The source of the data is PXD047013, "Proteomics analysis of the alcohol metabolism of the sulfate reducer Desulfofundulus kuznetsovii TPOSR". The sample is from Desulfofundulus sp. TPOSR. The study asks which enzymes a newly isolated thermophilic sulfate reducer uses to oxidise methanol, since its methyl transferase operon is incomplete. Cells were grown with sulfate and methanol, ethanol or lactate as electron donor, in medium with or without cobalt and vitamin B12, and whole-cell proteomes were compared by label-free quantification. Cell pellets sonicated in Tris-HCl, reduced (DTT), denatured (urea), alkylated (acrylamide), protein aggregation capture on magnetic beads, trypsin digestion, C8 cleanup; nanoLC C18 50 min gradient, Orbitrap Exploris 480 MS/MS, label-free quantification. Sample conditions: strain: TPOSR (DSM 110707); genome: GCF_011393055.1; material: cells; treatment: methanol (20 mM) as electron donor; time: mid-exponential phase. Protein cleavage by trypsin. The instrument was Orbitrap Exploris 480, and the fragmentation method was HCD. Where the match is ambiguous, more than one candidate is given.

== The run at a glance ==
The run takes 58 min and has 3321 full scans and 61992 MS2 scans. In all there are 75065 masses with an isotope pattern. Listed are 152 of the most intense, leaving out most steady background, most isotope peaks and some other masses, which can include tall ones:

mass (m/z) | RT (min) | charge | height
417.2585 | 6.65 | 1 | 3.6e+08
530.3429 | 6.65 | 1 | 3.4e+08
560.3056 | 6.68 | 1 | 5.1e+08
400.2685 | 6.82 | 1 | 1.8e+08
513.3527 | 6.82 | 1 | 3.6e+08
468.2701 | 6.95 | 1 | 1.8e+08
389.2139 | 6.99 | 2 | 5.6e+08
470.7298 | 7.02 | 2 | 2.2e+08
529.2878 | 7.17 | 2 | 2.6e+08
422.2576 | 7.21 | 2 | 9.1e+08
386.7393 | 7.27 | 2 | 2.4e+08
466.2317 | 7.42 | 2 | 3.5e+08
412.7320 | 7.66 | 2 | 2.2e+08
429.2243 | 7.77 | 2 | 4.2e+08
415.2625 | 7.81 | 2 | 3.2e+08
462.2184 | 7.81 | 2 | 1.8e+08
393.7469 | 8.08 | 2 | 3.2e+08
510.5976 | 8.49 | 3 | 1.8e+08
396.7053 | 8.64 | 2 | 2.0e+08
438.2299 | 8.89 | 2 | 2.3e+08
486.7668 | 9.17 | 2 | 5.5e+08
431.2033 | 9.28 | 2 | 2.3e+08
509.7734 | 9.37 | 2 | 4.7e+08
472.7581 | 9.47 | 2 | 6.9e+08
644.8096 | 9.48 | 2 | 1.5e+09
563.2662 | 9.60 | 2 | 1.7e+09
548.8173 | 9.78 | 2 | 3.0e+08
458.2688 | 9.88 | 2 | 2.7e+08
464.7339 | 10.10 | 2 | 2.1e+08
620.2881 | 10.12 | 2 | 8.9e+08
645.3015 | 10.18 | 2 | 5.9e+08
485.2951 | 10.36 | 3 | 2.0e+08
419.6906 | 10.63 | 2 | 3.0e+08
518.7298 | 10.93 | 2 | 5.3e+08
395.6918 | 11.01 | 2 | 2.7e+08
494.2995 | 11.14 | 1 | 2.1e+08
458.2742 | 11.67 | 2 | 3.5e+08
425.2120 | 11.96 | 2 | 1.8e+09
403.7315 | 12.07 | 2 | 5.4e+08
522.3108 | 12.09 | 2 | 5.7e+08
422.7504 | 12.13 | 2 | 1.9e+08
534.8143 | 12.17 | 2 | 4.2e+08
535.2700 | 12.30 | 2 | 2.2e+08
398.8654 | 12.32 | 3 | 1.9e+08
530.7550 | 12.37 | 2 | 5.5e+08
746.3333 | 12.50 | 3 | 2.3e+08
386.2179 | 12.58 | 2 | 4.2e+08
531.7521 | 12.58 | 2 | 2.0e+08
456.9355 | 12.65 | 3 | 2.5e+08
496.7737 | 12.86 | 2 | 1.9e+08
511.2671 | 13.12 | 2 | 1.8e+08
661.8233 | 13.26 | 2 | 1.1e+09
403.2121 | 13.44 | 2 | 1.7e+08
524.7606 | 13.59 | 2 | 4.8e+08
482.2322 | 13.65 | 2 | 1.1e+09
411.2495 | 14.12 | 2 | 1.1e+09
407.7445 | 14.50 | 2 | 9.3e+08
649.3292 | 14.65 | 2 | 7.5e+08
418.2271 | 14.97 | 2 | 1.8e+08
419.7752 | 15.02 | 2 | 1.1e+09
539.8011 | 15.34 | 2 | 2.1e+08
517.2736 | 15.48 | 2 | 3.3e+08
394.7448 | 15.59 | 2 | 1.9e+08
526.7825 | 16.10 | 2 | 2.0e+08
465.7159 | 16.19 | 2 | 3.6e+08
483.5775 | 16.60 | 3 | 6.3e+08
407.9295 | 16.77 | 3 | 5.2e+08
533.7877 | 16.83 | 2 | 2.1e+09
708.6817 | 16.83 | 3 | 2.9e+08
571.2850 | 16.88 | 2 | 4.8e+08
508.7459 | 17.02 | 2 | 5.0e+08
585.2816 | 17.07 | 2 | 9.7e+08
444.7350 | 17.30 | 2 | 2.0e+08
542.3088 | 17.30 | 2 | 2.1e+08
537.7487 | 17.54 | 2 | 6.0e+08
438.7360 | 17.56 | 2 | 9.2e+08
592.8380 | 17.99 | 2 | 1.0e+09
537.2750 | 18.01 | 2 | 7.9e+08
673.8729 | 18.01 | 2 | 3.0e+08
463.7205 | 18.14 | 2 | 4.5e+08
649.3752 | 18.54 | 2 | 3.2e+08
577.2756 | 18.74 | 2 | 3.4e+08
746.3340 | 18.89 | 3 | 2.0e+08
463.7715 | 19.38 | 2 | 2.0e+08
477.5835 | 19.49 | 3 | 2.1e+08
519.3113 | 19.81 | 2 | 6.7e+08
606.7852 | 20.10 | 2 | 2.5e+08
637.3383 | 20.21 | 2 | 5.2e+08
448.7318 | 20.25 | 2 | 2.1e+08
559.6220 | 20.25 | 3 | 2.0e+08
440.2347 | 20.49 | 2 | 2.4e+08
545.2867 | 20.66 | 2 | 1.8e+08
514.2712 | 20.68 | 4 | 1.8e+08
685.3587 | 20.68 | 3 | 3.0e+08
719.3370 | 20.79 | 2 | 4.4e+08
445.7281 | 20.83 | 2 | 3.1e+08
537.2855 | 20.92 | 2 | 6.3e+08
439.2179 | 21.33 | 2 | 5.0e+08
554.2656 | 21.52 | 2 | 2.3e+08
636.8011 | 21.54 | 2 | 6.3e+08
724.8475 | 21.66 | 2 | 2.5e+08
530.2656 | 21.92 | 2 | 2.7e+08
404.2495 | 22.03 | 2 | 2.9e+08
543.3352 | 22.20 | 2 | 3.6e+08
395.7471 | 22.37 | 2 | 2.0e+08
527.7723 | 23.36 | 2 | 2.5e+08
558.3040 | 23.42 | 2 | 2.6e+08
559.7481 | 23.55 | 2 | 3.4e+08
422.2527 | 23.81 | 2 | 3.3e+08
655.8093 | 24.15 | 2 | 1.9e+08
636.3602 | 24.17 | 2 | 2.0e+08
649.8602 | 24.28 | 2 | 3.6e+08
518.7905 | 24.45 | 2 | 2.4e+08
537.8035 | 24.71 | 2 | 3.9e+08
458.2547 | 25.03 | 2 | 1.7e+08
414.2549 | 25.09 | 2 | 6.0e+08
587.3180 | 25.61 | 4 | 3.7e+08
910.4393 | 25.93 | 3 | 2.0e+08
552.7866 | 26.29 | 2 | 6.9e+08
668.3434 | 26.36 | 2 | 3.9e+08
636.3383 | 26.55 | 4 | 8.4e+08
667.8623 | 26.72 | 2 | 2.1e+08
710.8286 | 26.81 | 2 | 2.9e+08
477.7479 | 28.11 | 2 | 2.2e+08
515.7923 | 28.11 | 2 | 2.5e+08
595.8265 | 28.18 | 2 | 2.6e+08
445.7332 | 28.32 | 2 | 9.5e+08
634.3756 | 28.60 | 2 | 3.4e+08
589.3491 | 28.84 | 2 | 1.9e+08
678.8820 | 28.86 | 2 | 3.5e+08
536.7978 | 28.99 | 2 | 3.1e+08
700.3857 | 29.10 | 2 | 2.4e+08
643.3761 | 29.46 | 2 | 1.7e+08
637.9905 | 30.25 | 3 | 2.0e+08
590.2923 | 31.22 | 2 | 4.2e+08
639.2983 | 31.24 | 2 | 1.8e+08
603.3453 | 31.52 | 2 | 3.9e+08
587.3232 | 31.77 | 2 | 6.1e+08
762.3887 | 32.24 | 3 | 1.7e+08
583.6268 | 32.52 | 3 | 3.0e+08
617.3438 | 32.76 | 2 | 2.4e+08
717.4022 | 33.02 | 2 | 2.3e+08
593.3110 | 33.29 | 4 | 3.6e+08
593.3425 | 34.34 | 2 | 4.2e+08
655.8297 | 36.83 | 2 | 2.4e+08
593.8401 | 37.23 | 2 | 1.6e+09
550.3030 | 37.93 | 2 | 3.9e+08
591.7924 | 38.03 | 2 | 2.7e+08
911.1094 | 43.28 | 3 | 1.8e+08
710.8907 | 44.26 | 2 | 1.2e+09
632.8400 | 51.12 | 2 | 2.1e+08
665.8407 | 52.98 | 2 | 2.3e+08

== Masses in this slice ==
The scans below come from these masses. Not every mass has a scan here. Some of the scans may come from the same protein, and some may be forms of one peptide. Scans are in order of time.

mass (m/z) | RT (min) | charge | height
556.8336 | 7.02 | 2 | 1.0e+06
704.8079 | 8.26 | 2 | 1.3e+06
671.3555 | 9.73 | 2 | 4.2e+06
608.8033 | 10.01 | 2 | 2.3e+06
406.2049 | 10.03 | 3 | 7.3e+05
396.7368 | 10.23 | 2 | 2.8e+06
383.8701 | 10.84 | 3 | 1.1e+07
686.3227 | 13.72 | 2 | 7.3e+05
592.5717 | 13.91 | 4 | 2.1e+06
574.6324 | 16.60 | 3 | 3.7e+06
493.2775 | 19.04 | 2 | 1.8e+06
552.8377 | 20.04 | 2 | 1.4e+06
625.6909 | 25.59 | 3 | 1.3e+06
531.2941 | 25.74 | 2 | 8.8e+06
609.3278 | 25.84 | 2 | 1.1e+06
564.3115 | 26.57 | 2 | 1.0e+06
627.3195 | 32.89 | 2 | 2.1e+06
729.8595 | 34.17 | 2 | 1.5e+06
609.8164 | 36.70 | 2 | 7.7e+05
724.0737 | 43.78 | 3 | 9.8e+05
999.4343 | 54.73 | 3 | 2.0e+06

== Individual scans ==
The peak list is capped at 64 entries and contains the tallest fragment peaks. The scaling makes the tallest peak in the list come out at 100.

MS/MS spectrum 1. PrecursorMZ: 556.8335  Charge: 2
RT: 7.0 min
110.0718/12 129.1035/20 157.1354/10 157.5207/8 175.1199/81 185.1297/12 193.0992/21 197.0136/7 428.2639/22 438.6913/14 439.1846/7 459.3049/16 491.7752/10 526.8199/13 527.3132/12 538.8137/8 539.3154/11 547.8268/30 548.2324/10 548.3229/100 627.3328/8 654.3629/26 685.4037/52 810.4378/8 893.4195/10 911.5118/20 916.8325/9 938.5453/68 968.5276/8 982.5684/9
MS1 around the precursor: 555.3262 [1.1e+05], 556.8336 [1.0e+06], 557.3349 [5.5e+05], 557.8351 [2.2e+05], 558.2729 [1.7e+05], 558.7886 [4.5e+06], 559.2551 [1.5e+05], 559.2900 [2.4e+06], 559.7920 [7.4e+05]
Assigned peaks: 175.1199 -> y1, 459.3049 -> y4, 685.4037 -> y6, 185.1297 -> b2, 428.2639 -> b4, 654.3629 -> b6, 938.5453 -> b9, 911.5118 -> y8-NH3, 491.7752 -> y9-NH3(2+), 157.1354 -> a2, 547.8268 -> p-H2O(2+), 548.3229 -> p-NH3(2+)
Candidate sequences:
* LASRPEVGKR, 99%

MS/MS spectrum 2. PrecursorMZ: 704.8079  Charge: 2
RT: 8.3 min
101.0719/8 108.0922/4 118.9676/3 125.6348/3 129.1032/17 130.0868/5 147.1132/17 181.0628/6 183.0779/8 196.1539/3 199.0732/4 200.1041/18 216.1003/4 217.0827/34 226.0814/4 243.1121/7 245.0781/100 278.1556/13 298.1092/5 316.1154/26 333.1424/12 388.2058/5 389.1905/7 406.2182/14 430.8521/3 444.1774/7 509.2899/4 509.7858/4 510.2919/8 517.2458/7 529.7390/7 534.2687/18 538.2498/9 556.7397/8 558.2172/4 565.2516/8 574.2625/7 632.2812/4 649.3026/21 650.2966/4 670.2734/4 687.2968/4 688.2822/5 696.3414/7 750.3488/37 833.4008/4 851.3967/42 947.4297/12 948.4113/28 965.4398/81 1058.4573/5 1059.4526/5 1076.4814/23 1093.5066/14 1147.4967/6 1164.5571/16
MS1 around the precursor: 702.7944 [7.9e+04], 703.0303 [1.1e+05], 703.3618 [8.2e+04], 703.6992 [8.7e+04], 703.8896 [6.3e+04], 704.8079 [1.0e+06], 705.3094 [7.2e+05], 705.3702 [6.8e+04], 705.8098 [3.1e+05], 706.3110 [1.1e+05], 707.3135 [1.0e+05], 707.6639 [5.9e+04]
Assigned peaks: 147.1132 -> y1, 278.1556 -> y2, 406.2182 -> y3, 534.2687 -> y4, 649.3026 -> y5, 750.3488 -> y6, 851.3967 -> y7, 965.4398 -> y8, 1093.5066 -> y9, 245.0781 -> b2, 316.1154 -> b3, 444.1774 -> b4, 558.2172 -> b5, 129.1032 -> y1-H2O, 130.0868 -> y1-NH3, 388.2058 -> y3-H2O, 389.1905 -> y3-NH3, 517.2458 -> y4-NH3, 632.2812 -> y5-NH3, 947.4297 -> y8-H2O, 948.4113 -> y8-NH3, 1076.4814 -> y9-NH3, 538.2498 -> y9-H2O(2+), 1147.4967 -> y10-NH3, 574.2625 -> y10-NH3(2+), 298.1092 -> b3-H2O, 217.0827 -> a2, 200.1041 -> int(AQ), 216.1003 -> int(NT), 243.1121 -> int(QN), 101.0719 -> Imm-Q
Candidate sequences:
* DEAQNTTDQQMK, 99%

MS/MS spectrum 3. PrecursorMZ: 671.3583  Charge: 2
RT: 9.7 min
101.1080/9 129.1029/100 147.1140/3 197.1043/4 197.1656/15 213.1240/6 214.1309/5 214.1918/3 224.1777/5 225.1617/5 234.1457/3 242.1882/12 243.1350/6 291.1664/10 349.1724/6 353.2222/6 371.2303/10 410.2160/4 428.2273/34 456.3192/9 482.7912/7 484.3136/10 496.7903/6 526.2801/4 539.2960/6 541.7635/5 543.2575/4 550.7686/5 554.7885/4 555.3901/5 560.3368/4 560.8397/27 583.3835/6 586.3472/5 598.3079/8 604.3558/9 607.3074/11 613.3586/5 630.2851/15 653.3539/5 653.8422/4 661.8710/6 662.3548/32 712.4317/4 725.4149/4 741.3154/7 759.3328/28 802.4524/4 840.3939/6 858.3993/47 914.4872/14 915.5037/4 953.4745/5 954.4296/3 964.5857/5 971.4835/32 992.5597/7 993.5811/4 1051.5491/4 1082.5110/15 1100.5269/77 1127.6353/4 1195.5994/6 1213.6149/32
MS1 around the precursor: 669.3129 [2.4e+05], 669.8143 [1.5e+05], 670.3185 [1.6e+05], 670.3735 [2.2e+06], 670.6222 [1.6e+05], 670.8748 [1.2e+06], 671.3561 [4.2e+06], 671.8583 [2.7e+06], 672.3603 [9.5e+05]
Assigned peaks: 147.1140 -> y1, 234.1457 -> y2, 291.1664 -> y3, 428.2273 -> y4, 543.2575 -> y5, 630.2851 -> y6, 759.3328 -> y7, 858.3993 -> y8, 971.4835 -> y9, 1100.5269 -> y10, 550.7686 -> y10(2+), 1213.6149 -> y11, 607.3074 -> y11(2+), 242.1882 -> b2, 371.2303 -> b3, 484.3136 -> b4, 583.3835 -> b5, 712.4317 -> b6, 914.4872 -> b8, 1051.5491 -> b9, 526.2801 -> b9(2+), 554.7885 -> b10(2+), 1195.5994 -> b11, 598.3079 -> b11(2+), 129.1029 -> y1-H2O, 410.2160 -> y4-H2O, 741.3154 -> y7-H2O, 840.3939 -> y8-H2O, 953.4745 -> y9-H2O, 1082.5110 -> y10-H2O, 541.7635 -> y10-H2O(2+), 224.1777 -> b2-H2O, 225.1617 -> b2-NH3, 353.2222 -> b3-H2O, 101.1080 -> a1, 214.1918 -> a2, 456.3192 -> a4, 555.3901 -> a5, 662.3548 -> p-H2O(2+), 243.1350 -> int(IE)
Candidate sequences:
* KIEIVESDHGSK, 99%

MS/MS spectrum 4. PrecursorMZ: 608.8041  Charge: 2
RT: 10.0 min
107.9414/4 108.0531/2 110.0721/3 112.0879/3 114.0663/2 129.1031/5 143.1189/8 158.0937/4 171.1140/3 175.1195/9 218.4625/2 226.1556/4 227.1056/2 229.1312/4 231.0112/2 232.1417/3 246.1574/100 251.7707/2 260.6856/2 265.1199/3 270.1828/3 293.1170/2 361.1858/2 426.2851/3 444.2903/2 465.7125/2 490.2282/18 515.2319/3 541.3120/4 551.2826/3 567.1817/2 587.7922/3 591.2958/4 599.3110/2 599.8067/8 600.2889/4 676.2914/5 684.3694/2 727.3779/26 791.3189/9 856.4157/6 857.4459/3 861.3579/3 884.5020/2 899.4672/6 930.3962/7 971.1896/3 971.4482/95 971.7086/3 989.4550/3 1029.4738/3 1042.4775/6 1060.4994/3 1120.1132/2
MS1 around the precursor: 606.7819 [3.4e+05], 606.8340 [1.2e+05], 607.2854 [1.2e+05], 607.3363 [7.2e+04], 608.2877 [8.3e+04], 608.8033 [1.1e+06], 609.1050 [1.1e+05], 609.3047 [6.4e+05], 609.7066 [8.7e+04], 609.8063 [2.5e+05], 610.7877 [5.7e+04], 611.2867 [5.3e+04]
Assigned peaks: 175.1195 -> y1, 246.1574 -> y2, 361.1858 -> y3, 490.2282 -> y4, 676.2914 -> y6, 791.3189 -> y7, 171.1140 -> b2, 270.1828 -> b3, 426.2851 -> b4, 541.3120 -> b5, 727.3779 -> b7, 856.4157 -> b8, 971.4482 -> b9, 1042.4775 -> b10, 158.0937 -> y1-NH3, 229.1312 -> y2-NH3, 930.3962 -> y8-NH3, 1029.4738 -> y9-NH3, 515.2319 -> y9-NH3(2+), 143.1189 -> a2, 600.2889 -> p-NH3(2+), 112.0879 -> Imm-R-NH3
Candidate sequences:
* GIVRDADEDAR, 99%

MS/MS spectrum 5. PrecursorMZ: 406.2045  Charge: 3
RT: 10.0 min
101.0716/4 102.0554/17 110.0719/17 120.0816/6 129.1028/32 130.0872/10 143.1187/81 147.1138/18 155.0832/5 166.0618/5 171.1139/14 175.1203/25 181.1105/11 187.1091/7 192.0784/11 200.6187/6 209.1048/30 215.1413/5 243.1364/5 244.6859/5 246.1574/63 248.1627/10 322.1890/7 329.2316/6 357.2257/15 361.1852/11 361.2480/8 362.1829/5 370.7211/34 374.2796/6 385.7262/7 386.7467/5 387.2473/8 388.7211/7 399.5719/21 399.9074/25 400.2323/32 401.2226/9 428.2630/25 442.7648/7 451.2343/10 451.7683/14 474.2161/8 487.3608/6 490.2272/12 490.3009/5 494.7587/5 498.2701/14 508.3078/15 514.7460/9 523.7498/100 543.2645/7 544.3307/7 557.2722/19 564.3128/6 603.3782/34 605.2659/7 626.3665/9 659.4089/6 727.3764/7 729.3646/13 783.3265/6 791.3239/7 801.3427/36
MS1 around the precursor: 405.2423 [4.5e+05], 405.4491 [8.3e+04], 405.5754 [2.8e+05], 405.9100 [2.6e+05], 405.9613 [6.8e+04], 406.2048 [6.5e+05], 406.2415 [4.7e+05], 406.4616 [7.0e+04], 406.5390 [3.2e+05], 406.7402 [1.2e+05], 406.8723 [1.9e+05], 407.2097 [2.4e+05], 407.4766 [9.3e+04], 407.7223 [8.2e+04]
The same neutral mass as scan 4, at another charge and at about the same time. The peaks in common include scan 4's b2, b7, y1, y2, y3, y4 and y7.
Assigned peaks: 175.1203 -> y1, 246.1574 -> y2, 361.1852 -> y3, 490.2272 -> y4, 791.3239 -> y7, 474.2161 -> y8(2+), 523.7498 -> y9(2+), 171.1139 -> b2, 727.3764 -> b7, 514.7460 -> y9-H2O(2+), 143.1187 -> a2, 102.0554 -> Imm-E
Candidate sequences:
* GIVRDADEDAR, 99%

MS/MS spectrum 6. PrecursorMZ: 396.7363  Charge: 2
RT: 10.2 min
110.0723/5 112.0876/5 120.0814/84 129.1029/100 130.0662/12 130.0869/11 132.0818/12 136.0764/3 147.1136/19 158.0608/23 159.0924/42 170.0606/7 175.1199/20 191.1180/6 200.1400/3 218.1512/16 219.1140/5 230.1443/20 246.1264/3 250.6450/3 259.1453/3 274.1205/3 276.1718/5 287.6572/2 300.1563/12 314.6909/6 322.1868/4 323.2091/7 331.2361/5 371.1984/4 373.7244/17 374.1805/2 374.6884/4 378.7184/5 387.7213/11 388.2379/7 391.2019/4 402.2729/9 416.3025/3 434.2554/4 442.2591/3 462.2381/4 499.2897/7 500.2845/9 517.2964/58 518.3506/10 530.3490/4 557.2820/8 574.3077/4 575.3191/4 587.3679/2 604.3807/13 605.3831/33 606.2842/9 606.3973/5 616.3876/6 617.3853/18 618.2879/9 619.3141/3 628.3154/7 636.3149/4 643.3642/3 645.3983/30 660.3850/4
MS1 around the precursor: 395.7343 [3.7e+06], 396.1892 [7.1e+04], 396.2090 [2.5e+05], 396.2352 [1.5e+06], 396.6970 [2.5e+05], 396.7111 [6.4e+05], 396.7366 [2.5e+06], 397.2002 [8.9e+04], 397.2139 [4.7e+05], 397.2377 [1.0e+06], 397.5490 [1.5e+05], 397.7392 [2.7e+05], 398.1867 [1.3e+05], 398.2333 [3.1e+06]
Assigned peaks: 147.1136 -> y1, 218.1512 -> y2, 331.2361 -> y3, 402.2729 -> y4, 517.2964 -> y5, 645.3983 -> y6, 276.1718 -> b2, 391.2019 -> b3, 462.2381 -> b4, 575.3191 -> b5, 129.1029 -> y1-H2O, 130.0869 -> y1-NH3, 200.1400 -> y2-H2O, 499.2897 -> y5-H2O, 314.6909 -> y6-NH3(2+), 259.1453 -> b2-NH3, 300.1563 -> int(DAL), 120.0814 -> Imm-F
Candidate sequences:
* FKDALAK, 99%

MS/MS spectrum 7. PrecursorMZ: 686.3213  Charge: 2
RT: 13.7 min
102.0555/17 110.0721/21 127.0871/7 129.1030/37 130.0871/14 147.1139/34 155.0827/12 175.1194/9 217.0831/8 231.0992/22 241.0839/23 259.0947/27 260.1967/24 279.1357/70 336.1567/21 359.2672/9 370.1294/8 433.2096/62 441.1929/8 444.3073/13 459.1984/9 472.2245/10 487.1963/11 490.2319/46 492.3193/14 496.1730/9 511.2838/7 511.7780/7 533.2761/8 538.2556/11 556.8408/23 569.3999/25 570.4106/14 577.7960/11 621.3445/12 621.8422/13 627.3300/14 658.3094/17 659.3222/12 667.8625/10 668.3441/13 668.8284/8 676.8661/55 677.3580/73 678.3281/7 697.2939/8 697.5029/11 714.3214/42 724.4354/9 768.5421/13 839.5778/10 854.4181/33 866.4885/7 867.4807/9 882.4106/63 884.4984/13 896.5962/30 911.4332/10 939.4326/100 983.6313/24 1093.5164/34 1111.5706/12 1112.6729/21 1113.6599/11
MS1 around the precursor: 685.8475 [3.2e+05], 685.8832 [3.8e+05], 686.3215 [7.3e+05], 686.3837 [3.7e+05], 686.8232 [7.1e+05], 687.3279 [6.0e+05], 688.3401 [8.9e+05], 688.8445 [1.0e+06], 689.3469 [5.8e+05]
Assigned peaks: 279.1357 -> y2, 336.1567 -> y3, 433.2096 -> y4, 490.2319 -> y5, 714.3214 -> b6, 882.4106 -> b8, 939.4326 -> b9, 1093.5164 -> b11, 697.2939 -> b6-NH3, 538.2556 -> b11-H2O(2+), 854.4181 -> a8, 911.4332 -> a9, 102.0555 -> Imm-E
Candidate sequences:
* RQEEGNPAGPGPY, 80%

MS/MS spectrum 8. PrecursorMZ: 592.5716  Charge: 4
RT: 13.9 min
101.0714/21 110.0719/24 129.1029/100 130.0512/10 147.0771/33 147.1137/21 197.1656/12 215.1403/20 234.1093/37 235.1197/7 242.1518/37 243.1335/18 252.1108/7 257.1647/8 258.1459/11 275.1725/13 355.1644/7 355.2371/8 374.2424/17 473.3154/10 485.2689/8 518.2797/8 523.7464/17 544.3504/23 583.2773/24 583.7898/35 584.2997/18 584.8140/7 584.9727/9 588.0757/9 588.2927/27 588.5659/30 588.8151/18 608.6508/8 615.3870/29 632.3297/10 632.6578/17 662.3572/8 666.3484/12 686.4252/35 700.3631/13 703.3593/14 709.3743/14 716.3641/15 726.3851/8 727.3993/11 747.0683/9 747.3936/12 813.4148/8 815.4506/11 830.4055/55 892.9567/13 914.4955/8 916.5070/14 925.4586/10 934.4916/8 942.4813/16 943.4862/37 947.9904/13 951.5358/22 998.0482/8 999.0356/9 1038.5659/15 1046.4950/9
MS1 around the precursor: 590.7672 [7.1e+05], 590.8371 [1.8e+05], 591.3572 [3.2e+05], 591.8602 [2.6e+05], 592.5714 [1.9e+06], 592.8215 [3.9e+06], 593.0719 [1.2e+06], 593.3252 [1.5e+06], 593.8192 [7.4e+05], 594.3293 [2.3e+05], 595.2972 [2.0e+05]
Assigned peaks: 147.1137 -> y1, 275.1725 -> y2, 374.2424 -> y3, 473.3154 -> y4, 544.3504 -> y5, 615.3870 -> y6, 686.4252 -> y7, 815.4506 -> y8, 916.5070 -> y9, 727.3993 -> y14(2+), 485.2689 -> y14(3+), 892.9567 -> y17(2+), 942.4813 -> y18(2+), 999.0356 -> y19(2+), 666.3484 -> y19(3+), 709.3743 -> y20(3+), 747.0683 -> y21(3+), 914.4955 -> b8, 662.3572 -> b12(2+), 726.3851 -> b13(2+), 518.2797 -> b14(3+), 584.9727 -> b16(3+), 608.6508 -> b17(3+), 947.9904 -> b18(2+), 632.3297 -> b18(3+), 129.1029 -> y1-H2O, 257.1647 -> y2-H2O, 258.1459 -> y2-NH3, 1038.5659 -> b20-NH3(2+), 588.0757 -> p-H2O(4+), 242.1518 -> int(AAV), 101.0714 -> Imm-Q, 110.0719 -> Imm-H
Candidate sequences:
* KIEIVESDHGSKQTEAAAVVQK, 99%

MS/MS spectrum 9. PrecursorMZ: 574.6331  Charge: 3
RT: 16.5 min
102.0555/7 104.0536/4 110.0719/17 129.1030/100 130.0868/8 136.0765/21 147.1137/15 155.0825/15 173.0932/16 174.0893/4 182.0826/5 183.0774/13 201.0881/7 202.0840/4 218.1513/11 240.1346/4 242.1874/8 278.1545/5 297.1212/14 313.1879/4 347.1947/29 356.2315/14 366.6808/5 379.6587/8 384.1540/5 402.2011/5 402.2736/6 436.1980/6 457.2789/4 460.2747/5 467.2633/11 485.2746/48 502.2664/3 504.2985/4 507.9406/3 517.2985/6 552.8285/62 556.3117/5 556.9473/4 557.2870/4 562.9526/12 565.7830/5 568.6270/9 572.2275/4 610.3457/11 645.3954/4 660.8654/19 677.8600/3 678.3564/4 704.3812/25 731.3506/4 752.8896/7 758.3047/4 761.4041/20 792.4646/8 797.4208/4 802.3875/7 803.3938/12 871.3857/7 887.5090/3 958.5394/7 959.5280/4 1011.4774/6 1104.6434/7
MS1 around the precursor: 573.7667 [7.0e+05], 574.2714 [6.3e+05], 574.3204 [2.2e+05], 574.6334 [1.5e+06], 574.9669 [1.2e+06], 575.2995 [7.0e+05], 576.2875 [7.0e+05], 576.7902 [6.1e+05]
Compared with scan 6, the neutral mass is about 929.42 Da heavier. The peaks in common include scan 6's y1, y2, y4, y5 and y6.
Assigned peaks: 147.1137 -> y1, 218.1513 -> y2, 402.2736 -> y4, 517.2985 -> y5, 645.3954 -> y6, 792.4646 -> y7, 504.2985 -> y9(2+), 1104.6434 -> y10, 552.8285 -> y10(2+), 610.3457 -> y11(2+), 660.8654 -> y12(2+), 704.3812 -> y13(2+), 761.4041 -> y14(2+), 507.9406 -> y14(3+), 201.0881 -> b2, 129.1030 -> y1-H2O, 130.0868 -> y1-NH3, 752.8896 -> y14-NH3(2+), 183.0774 -> b2-H2O, 297.1212 -> b3-H2O, 384.1540 -> b4-H2O, 102.0555 -> a1, 173.0932 -> a2, 568.6270 -> p-H2O(3+), 313.1879 -> int(PSK)
Candidate sequences:
* EANSTDPSKFKDALAK, 99%

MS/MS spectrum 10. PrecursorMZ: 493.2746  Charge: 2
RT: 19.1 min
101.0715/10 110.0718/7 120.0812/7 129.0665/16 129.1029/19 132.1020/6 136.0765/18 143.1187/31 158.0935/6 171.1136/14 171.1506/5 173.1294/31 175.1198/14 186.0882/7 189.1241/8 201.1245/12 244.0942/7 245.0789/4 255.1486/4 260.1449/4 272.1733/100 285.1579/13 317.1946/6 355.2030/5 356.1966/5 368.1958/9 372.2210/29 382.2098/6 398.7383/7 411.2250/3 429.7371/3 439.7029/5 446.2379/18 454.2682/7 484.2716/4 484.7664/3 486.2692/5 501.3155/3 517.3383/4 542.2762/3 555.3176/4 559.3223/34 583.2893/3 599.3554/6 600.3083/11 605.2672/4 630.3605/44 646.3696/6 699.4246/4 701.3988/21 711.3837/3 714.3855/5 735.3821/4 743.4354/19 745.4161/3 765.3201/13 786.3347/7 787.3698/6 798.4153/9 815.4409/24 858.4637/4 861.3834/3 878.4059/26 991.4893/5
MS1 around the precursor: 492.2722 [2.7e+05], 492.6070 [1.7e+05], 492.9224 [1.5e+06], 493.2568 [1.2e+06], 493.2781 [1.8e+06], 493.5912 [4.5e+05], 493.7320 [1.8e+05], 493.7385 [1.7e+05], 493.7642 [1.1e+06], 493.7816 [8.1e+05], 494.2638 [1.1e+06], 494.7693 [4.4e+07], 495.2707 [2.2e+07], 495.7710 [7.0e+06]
Assigned peaks: 175.1198 -> y1, 317.1946 -> y3, 446.2379 -> y4, 559.3223 -> y5, 630.3605 -> y6, 701.3988 -> y7, 815.4409 -> y8, 171.1136 -> b2, 285.1579 -> b3, 356.1966 -> b4, 158.0935 -> y1-NH3, 798.4153 -> y8-NH3, 143.1187 -> a2, 484.2716 -> p-H2O(2+), 484.7664 -> p-NH3(2+)
Candidate sequences:
* GLNAAIEAAR, 90%

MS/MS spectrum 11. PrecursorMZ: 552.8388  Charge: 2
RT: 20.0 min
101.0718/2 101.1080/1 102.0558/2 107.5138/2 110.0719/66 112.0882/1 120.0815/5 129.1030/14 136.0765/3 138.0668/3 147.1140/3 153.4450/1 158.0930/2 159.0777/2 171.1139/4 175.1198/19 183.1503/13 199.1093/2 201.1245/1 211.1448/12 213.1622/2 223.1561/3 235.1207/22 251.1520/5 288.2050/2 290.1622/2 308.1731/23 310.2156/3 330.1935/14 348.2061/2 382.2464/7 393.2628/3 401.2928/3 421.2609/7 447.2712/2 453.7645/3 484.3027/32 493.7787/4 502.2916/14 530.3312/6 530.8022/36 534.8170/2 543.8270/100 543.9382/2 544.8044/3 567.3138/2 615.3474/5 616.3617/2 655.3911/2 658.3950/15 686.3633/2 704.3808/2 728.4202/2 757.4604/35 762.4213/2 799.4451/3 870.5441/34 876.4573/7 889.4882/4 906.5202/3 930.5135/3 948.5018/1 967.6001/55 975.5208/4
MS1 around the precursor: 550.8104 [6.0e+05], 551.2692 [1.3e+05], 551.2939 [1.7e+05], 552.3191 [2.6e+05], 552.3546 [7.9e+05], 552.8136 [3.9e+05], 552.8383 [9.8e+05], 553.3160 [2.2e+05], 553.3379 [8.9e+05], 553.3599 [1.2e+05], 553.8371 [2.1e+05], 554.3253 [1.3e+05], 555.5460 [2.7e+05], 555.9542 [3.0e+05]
Assigned peaks: 175.1198 -> y1, 288.2050 -> y2, 401.2928 -> y3, 530.3312 -> y4, 658.3950 -> y5, 757.4604 -> y6, 870.5441 -> y7, 967.6001 -> y8, 484.3027 -> y8(2+), 235.1207 -> b2, 348.2061 -> b3, 447.2712 -> b4, 704.3808 -> b6, 158.0930 -> y1-NH3, 330.1935 -> b3-H2O, 686.3633 -> b6-H2O, 799.4451 -> b7-H2O, 543.8270 -> p-H2O(2+), 183.1503 -> int(PL-CO), 211.1448 -> int(PL), 213.1622 -> int(LV), 310.2156 -> int(PLV), 567.3138 -> int(PLVQE), 101.0718 -> Imm-Q, 102.0558 -> Imm-E, 110.0719 -> Imm-H, 112.0882 -> Imm-R-NH3
Candidate sequences:
* HPLVQEIIR, 90%

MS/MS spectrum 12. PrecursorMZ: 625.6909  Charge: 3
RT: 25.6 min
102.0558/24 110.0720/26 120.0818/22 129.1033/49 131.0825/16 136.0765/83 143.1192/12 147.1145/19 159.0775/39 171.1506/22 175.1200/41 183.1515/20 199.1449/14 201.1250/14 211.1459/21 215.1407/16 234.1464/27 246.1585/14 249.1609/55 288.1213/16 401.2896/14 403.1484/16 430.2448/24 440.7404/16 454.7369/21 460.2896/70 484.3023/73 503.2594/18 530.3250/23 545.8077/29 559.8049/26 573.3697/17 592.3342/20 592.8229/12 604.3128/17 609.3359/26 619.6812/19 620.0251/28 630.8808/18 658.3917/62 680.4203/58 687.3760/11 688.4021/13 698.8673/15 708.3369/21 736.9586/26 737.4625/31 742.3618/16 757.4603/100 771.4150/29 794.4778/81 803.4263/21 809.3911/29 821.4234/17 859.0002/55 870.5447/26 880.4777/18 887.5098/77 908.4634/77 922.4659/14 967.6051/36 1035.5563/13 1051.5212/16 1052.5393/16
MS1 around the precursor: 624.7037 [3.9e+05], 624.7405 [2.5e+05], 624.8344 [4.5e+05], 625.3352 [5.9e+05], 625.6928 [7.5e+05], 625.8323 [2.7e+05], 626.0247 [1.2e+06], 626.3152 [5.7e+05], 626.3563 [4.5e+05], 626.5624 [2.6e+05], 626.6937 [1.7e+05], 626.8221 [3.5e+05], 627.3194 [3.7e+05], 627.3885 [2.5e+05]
Against scan 11, the neutral mass is about 770.39 Da heavier. Recurring here: that scan's y1, y3, y4, y5, y6, y7, y8 and y8(2+).
Assigned peaks: 175.1200 -> y1, 401.2896 -> y3, 530.3250 -> y4, 658.3917 -> y5, 757.4603 -> y6, 870.5447 -> y7, 967.6051 -> y8, 484.3023 -> y8(2+), 630.8808 -> y10(2+), 680.4203 -> y11(2+), 736.9586 -> y12(2+), 794.4778 -> y13(2+), 859.0002 -> y14(2+), 887.5098 -> y15(2+), 159.0775 -> b2, 288.1213 -> b3, 403.1484 -> b4, 771.4150 -> b7, 908.4634 -> b8, 454.7369 -> b8(2+), 503.2594 -> b9(2+), 559.8049 -> b10(2+), 609.3359 -> b11(2+), 131.0825 -> a2, 619.6812 -> p-H2O(3+), 183.1515 -> int(PL-CO), 211.1459 -> int(PL), 102.0558 -> Imm-E, 110.0720 -> Imm-H, 737.4625 -> y12(2+) 13C
Candidate sequences:
* TGEDIVRHPLVQEIIR, 99%

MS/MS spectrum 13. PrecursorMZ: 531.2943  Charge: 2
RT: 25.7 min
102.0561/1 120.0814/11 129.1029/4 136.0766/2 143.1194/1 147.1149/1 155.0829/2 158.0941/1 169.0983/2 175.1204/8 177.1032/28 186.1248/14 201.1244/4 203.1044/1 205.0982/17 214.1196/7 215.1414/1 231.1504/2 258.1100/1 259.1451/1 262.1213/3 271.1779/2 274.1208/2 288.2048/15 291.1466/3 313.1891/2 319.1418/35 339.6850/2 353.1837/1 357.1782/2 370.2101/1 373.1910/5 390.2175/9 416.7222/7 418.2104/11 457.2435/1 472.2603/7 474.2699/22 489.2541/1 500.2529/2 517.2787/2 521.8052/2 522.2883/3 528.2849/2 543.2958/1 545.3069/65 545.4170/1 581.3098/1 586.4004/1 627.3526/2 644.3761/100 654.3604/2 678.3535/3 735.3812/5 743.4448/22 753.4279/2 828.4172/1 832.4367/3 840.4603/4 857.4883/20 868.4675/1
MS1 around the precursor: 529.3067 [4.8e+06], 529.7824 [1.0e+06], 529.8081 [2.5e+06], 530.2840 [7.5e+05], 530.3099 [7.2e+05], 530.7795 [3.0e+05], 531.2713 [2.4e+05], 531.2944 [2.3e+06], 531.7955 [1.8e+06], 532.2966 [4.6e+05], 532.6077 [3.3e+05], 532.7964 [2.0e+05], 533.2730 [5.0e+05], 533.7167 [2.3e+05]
Assigned peaks: 175.1204 -> y1, 288.2048 -> y2, 474.2699 -> y4, 545.3069 -> y5, 644.3761 -> y6, 743.4448 -> y7, 857.4883 -> y8, 205.0982 -> b2, 319.1418 -> b3, 418.2104 -> b4, 517.2787 -> b5, 158.0941 -> y1-NH3, 271.1779 -> y2-NH3, 457.2435 -> y4-NH3, 528.2849 -> y5-NH3, 627.3526 -> y6-NH3, 840.4603 -> y8-NH3, 500.2529 -> b5-NH3, 177.1032 -> a2, 291.1466 -> a3, 390.2175 -> a4, 522.2883 -> p-H2O(2+), 186.1248 -> int(NV-CO), 214.1196 -> int(NV), 258.1100 -> int(AGE), 262.1213 -> int(FN), 313.1891 -> int(NVV), 357.1782 -> int(VAGE), 102.0561 -> Imm-E, 120.0814 -> Imm-F
Candidate sequences:
* GFNVVAGEIR, 99%

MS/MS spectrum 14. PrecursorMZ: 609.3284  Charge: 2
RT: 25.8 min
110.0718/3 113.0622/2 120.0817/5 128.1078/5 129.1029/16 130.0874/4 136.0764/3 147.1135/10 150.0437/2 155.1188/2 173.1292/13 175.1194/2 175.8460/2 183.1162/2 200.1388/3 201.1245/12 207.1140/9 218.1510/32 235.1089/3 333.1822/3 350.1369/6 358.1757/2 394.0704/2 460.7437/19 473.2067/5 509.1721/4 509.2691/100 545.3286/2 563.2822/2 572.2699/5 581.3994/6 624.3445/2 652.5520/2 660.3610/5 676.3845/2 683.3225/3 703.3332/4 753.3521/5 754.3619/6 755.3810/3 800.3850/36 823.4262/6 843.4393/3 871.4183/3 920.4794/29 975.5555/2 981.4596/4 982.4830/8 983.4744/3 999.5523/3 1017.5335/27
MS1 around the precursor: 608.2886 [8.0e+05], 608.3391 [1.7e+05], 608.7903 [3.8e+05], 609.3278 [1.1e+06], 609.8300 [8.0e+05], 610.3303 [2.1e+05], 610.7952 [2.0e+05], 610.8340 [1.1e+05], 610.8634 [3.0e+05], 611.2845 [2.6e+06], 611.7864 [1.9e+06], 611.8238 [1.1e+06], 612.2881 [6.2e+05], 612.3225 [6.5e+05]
Assigned peaks: 147.1135 -> y1, 218.1510 -> y2, 333.1822 -> y3, 545.3286 -> y5, 660.3610 -> y6, 823.4262 -> y7, 920.4794 -> y8, 460.7437 -> y8(2+), 1017.5335 -> y9, 509.2691 -> y9(2+), 201.1245 -> b2, 129.1029 -> y1-H2O, 130.0874 -> y1-NH3, 200.1388 -> y2-H2O, 183.1162 -> b2-H2O, 173.1292 -> a2, 358.1757 -> int(PPY), 473.2067 -> int(PPYD), 703.3332 -> int(PYDVID), 136.0764 -> Imm-Y
Candidate sequences:
* VTPPYDVIDAK, 99%

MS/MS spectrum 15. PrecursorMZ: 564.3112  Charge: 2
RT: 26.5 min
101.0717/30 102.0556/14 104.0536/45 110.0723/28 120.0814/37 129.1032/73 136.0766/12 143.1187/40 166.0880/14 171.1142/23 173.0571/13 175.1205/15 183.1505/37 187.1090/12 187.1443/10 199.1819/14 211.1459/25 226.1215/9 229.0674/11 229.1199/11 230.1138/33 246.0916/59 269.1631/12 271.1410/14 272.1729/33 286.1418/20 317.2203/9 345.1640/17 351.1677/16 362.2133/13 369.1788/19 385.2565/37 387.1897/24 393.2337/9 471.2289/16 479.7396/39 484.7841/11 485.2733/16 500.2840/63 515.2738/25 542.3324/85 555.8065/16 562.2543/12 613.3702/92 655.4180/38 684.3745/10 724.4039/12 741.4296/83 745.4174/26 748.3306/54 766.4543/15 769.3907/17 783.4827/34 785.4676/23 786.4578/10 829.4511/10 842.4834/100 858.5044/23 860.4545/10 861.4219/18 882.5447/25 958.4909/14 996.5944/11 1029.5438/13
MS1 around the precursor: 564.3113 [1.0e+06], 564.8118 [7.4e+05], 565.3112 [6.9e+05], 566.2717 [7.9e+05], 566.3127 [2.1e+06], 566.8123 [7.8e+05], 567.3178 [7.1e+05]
Assigned peaks: 175.1205 -> y1, 272.1729 -> y2, 385.2565 -> y3, 500.2840 -> y4, 613.3702 -> y5, 741.4296 -> y6, 842.4834 -> y7, 173.0571 -> b2, 286.1418 -> b3, 387.1897 -> b4, 724.4039 -> y6-NH3, 362.2133 -> y6-H2O(2+), 369.1788 -> b4-H2O, 101.0717 -> Imm-Q
Candidate sequences:
* GDITQIDLPR, 99%

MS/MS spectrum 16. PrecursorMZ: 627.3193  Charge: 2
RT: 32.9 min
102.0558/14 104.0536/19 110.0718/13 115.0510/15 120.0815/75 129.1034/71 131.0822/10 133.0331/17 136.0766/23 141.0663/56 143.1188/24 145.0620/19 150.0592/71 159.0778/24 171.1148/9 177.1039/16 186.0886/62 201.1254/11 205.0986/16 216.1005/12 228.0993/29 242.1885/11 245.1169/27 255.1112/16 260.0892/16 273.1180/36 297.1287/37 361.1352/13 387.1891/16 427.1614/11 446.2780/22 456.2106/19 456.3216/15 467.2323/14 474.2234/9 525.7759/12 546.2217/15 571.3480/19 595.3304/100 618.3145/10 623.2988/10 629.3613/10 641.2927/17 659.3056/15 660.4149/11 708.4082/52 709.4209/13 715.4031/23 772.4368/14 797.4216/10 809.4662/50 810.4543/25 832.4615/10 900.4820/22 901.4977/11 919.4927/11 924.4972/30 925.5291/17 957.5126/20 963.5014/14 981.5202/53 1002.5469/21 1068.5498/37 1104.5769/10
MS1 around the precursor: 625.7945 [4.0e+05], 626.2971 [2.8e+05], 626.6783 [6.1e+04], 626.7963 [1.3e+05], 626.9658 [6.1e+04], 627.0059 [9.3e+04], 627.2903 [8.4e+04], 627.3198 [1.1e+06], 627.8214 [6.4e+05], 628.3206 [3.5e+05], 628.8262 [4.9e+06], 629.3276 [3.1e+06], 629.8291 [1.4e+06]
Assigned peaks: 150.0592 -> y1, 297.1287 -> y2, 467.2323 -> y4, 595.3304 -> y5, 708.4082 -> y6, 809.4662 -> y7, 924.4972 -> y8, 981.5202 -> y9, 1068.5498 -> y10, 115.0510 -> b2, 186.0886 -> b3, 273.1180 -> b4, 546.2217 -> b7, 659.3056 -> b8, 900.4820 -> b10, 957.5126 -> b11, 1104.5769 -> b12, 963.5014 -> y9-H2O, 525.7759 -> y10-H2O(2+), 255.1112 -> b4-H2O, 427.1614 -> b6-H2O, 641.2927 -> b8-H2O, 618.3145 -> p-H2O(2+), 131.0822 -> int(AS-CO), 141.0663 -> int(AS-H2O), 143.1188 -> int(IG-CO), 145.0620 -> int(SG), 159.0778 -> int(AS), 171.1148 -> int(IG), 177.1039 -> int(GF-CO), 205.0986 -> int(GF), 216.1005 -> int(GAS), 242.1885 -> int(IK), 260.0892 -> int(SGD), 361.1352 -> int(SGDT), 387.1891 -> int(GDTI), 446.2780 -> int(KIGF), 456.3216 -> int(TIKI), 104.0536 -> Imm-M, 120.0815 -> Imm-F
Candidate sequences:
* GGASGDTIKIGFM, 99%

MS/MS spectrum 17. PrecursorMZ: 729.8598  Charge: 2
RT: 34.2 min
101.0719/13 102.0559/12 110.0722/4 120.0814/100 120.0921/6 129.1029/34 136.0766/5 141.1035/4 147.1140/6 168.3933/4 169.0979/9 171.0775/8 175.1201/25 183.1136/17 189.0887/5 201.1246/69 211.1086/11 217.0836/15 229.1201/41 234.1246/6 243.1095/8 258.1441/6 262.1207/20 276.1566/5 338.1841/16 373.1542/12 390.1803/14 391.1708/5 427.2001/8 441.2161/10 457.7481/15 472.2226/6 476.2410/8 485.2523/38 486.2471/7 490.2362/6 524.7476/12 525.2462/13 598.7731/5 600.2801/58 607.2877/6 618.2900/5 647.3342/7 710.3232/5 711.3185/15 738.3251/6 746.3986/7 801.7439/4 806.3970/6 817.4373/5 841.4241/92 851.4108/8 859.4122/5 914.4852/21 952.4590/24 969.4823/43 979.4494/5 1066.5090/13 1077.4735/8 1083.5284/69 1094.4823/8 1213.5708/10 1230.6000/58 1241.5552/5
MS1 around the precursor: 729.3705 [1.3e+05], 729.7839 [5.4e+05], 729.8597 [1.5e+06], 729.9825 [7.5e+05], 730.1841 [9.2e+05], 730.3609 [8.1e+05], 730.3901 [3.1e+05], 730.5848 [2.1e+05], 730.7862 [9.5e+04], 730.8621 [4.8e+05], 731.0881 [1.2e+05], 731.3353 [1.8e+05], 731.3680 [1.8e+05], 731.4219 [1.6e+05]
Assigned peaks: 175.1201 -> y1, 338.1841 -> y2, 485.2523 -> y3, 600.2801 -> y4, 841.4241 -> y6, 969.4823 -> y7, 1083.5284 -> y8, 1230.6000 -> y9, 229.1201 -> b2, 490.2362 -> b4, 618.2900 -> b5, 710.3232 -> y5-H2O, 711.3185 -> y5-NH3, 952.4590 -> y7-NH3, 476.2410 -> y7-H2O(2+), 1066.5090 -> y8-NH3, 1213.5708 -> y9-NH3, 607.2877 -> y9-NH3(2+), 211.1086 -> b2-H2O, 472.2226 -> b4-H2O, 102.0559 -> a1, 201.1246 -> a2, 234.1246 -> int(FN-CO), 243.1095 -> int(NQ), 262.1207 -> int(FN), 390.1803 -> int(FNQ), 101.0719 -> Imm-Q, 120.0814 -> Imm-F, 136.0766 -> Imm-Y
Candidate sequences:
* EVFNQLQDFYR, 99%

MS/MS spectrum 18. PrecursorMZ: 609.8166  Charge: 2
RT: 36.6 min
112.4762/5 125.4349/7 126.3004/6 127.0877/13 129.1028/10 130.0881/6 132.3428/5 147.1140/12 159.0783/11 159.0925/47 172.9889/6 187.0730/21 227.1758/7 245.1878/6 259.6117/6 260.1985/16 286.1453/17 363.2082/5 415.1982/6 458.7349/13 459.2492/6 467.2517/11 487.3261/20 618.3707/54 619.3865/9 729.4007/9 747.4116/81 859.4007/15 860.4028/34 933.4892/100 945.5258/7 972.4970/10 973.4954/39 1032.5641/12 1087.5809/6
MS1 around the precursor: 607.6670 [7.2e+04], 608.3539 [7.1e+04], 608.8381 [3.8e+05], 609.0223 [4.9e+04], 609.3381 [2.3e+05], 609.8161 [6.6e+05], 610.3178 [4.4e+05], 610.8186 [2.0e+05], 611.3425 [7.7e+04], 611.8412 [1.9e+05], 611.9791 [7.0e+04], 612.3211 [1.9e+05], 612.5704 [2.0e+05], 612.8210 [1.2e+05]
Assigned peaks: 147.1140 -> y1, 260.1985 -> y2, 487.3261 -> y5, 618.3707 -> y6, 747.4116 -> y7, 933.4892 -> y8, 467.2517 -> y8(2+), 1032.5641 -> y9, 187.0730 -> b2, 286.1453 -> b3, 129.1028 -> y1-H2O, 130.0881 -> y1-NH3, 729.4007 -> y7-H2O, 458.7349 -> y8-NH3(2+), 159.0783 -> a2, 227.1758 -> int(LI), 415.1982 -> int(VWE), 159.0925 -> Imm-W
Candidate sequences:
* ADVWEMGGLIK, 99%

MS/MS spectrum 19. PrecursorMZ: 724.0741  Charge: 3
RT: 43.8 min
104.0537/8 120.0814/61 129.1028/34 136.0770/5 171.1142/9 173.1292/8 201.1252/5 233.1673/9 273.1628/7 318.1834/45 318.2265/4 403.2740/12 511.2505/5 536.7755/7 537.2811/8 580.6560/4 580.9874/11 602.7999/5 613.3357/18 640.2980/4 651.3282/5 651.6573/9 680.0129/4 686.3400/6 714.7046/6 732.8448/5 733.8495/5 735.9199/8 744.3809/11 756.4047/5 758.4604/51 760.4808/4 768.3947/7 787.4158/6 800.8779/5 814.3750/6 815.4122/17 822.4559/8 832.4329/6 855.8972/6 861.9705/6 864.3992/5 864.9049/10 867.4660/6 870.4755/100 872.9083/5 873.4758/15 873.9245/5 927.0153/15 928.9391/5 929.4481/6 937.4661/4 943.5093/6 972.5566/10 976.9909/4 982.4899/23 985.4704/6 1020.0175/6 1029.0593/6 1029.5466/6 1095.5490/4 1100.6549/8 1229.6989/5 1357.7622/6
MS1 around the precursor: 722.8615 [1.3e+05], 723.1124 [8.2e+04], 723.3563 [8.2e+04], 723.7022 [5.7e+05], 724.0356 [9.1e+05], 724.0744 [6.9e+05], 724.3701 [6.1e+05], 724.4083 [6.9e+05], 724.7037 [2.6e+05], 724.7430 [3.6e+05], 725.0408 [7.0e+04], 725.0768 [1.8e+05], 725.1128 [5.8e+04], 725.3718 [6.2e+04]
Assigned peaks: 758.4604 -> y6, 972.5566 -> y8, 1100.6549 -> y9, 1229.6989 -> y10, 1357.7622 -> y11, 735.9199 -> y12(2+), 870.4755 -> y15(2+), 927.0153 -> y16(2+), 1029.0593 -> y18(2+), 171.1142 -> b2, 318.1834 -> b3, 861.9705 -> y15-NH3(2+), 511.2505 -> int(PGDLQ), 640.2980 -> int(PGDLQE), 120.0814 -> Imm-F, 136.0770 -> Imm-Y
Candidate sequences:
* LGFLPGDLQEKVDPYLRPL, 99%

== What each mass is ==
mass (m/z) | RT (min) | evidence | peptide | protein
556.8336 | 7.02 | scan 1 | LASRPEVGKR | DUF4276 family protein (A0A6N7IN56)
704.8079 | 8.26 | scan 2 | DEAQNTTDQQMK | PhoH-like protein (A0A1M6A8M2)
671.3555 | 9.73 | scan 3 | KIEIVESDHGSK | Branched-chain amino acid transport system substrate-binding protein (A0A1M6ADM6)
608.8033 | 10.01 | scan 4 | GIVRDADEDAR | DUF4276 family protein (A0A6N7IN56)
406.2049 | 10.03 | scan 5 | GIVRDADEDAR | DUF4276 family protein (A0A6N7IN56)
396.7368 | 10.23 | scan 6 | FKDALAK | Branched-chain amino acid transport system substrate-binding protein (A0A1M6ADM6)
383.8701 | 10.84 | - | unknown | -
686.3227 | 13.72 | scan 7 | RQEEGNPAGPGPY (uncertain) | Uncharacterized conserved protein, DUF1015 family (A0A1M6IWM8), if the peptide is right
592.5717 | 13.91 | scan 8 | KIEIVESDHGSKQTEAAAVVQK | Branched-chain amino acid transport system substrate-binding protein (A0A1M6ADM6)
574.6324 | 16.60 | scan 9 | EANSTDPSKFKDALAK | a variant or close relative of Branched-chain amino acid transport system substrate-binding protein (A0A1M6ADM6)
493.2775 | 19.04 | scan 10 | GLNAAIEAAR | Chemotaxis protein (A0A6N7INI5)
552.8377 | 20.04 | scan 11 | HPLVQEIIR | PhoH-like protein (A0A1M6A8M2)
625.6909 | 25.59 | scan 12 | TGEDIVRHPLVQEIIR | PhoH-like protein (A0A1M6A8M2)
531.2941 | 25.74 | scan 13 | GFNVVAGEIR | Chemotaxis protein (A0A6N7INI5)
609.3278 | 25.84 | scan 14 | VTPPYDVIDAK | Uncharacterized conserved protein, DUF1015 family (A0A1M6IWM8)
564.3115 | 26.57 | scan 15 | GDITQIDLPR | PhoH-like protein (A0A1M6A8M2)
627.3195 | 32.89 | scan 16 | GGASGDTIKIGFM | Branched-chain amino acid transport system substrate-binding protein (A0A1M6ADM6)
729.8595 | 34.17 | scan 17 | EVFNQLQDFYR | PhoH-like protein (A0A1M6A8M2)
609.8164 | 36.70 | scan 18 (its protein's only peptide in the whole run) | ADVWEMGGLIK | NADH-quinone oxidoreductase subunit L (A0A1M6KW67) (rests on one peptide)
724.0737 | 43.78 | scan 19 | LGFLPGDLQEKVDPYLRPL | PhoH-like protein (A0A1M6A8M2)
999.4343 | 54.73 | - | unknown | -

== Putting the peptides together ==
- Scans 1, 4 and 5: 2 peptides of DUF4276 family protein (GFC01_00430, A0A6N7IN56, Desulfofundulus thermobenzoicus). These scans cover residues 69-79 and 168-177 of its 206 residues.
- Scans 2, 11, 12, 15, 17 and 19: 6 peptides of PhoH-like protein (SAMN02745219_00054, A0A1M6A8M2, Desulfofundulus thermosubterraneus). These scans cover residues 60-70, 175-193, 236-247, 263-272 and 297-312 of its 318 residues.
- Scans 3, 6, 8, 9 and 16: 5 peptides of Branched-chain amino acid transport system substrate-binding protein (SAMN02745219_00112, A0A1M6ADM6, Desulfofundulus thermosubterraneus) or of its close relatives.
- Scans 10 and 13: 2 peptides of Chemotaxis protein (GFC01_04665, A0A6N7INI5, Desulfofundulus thermobenzoicus). These scans cover residues 210-219 and 226-235 of its 306 residues.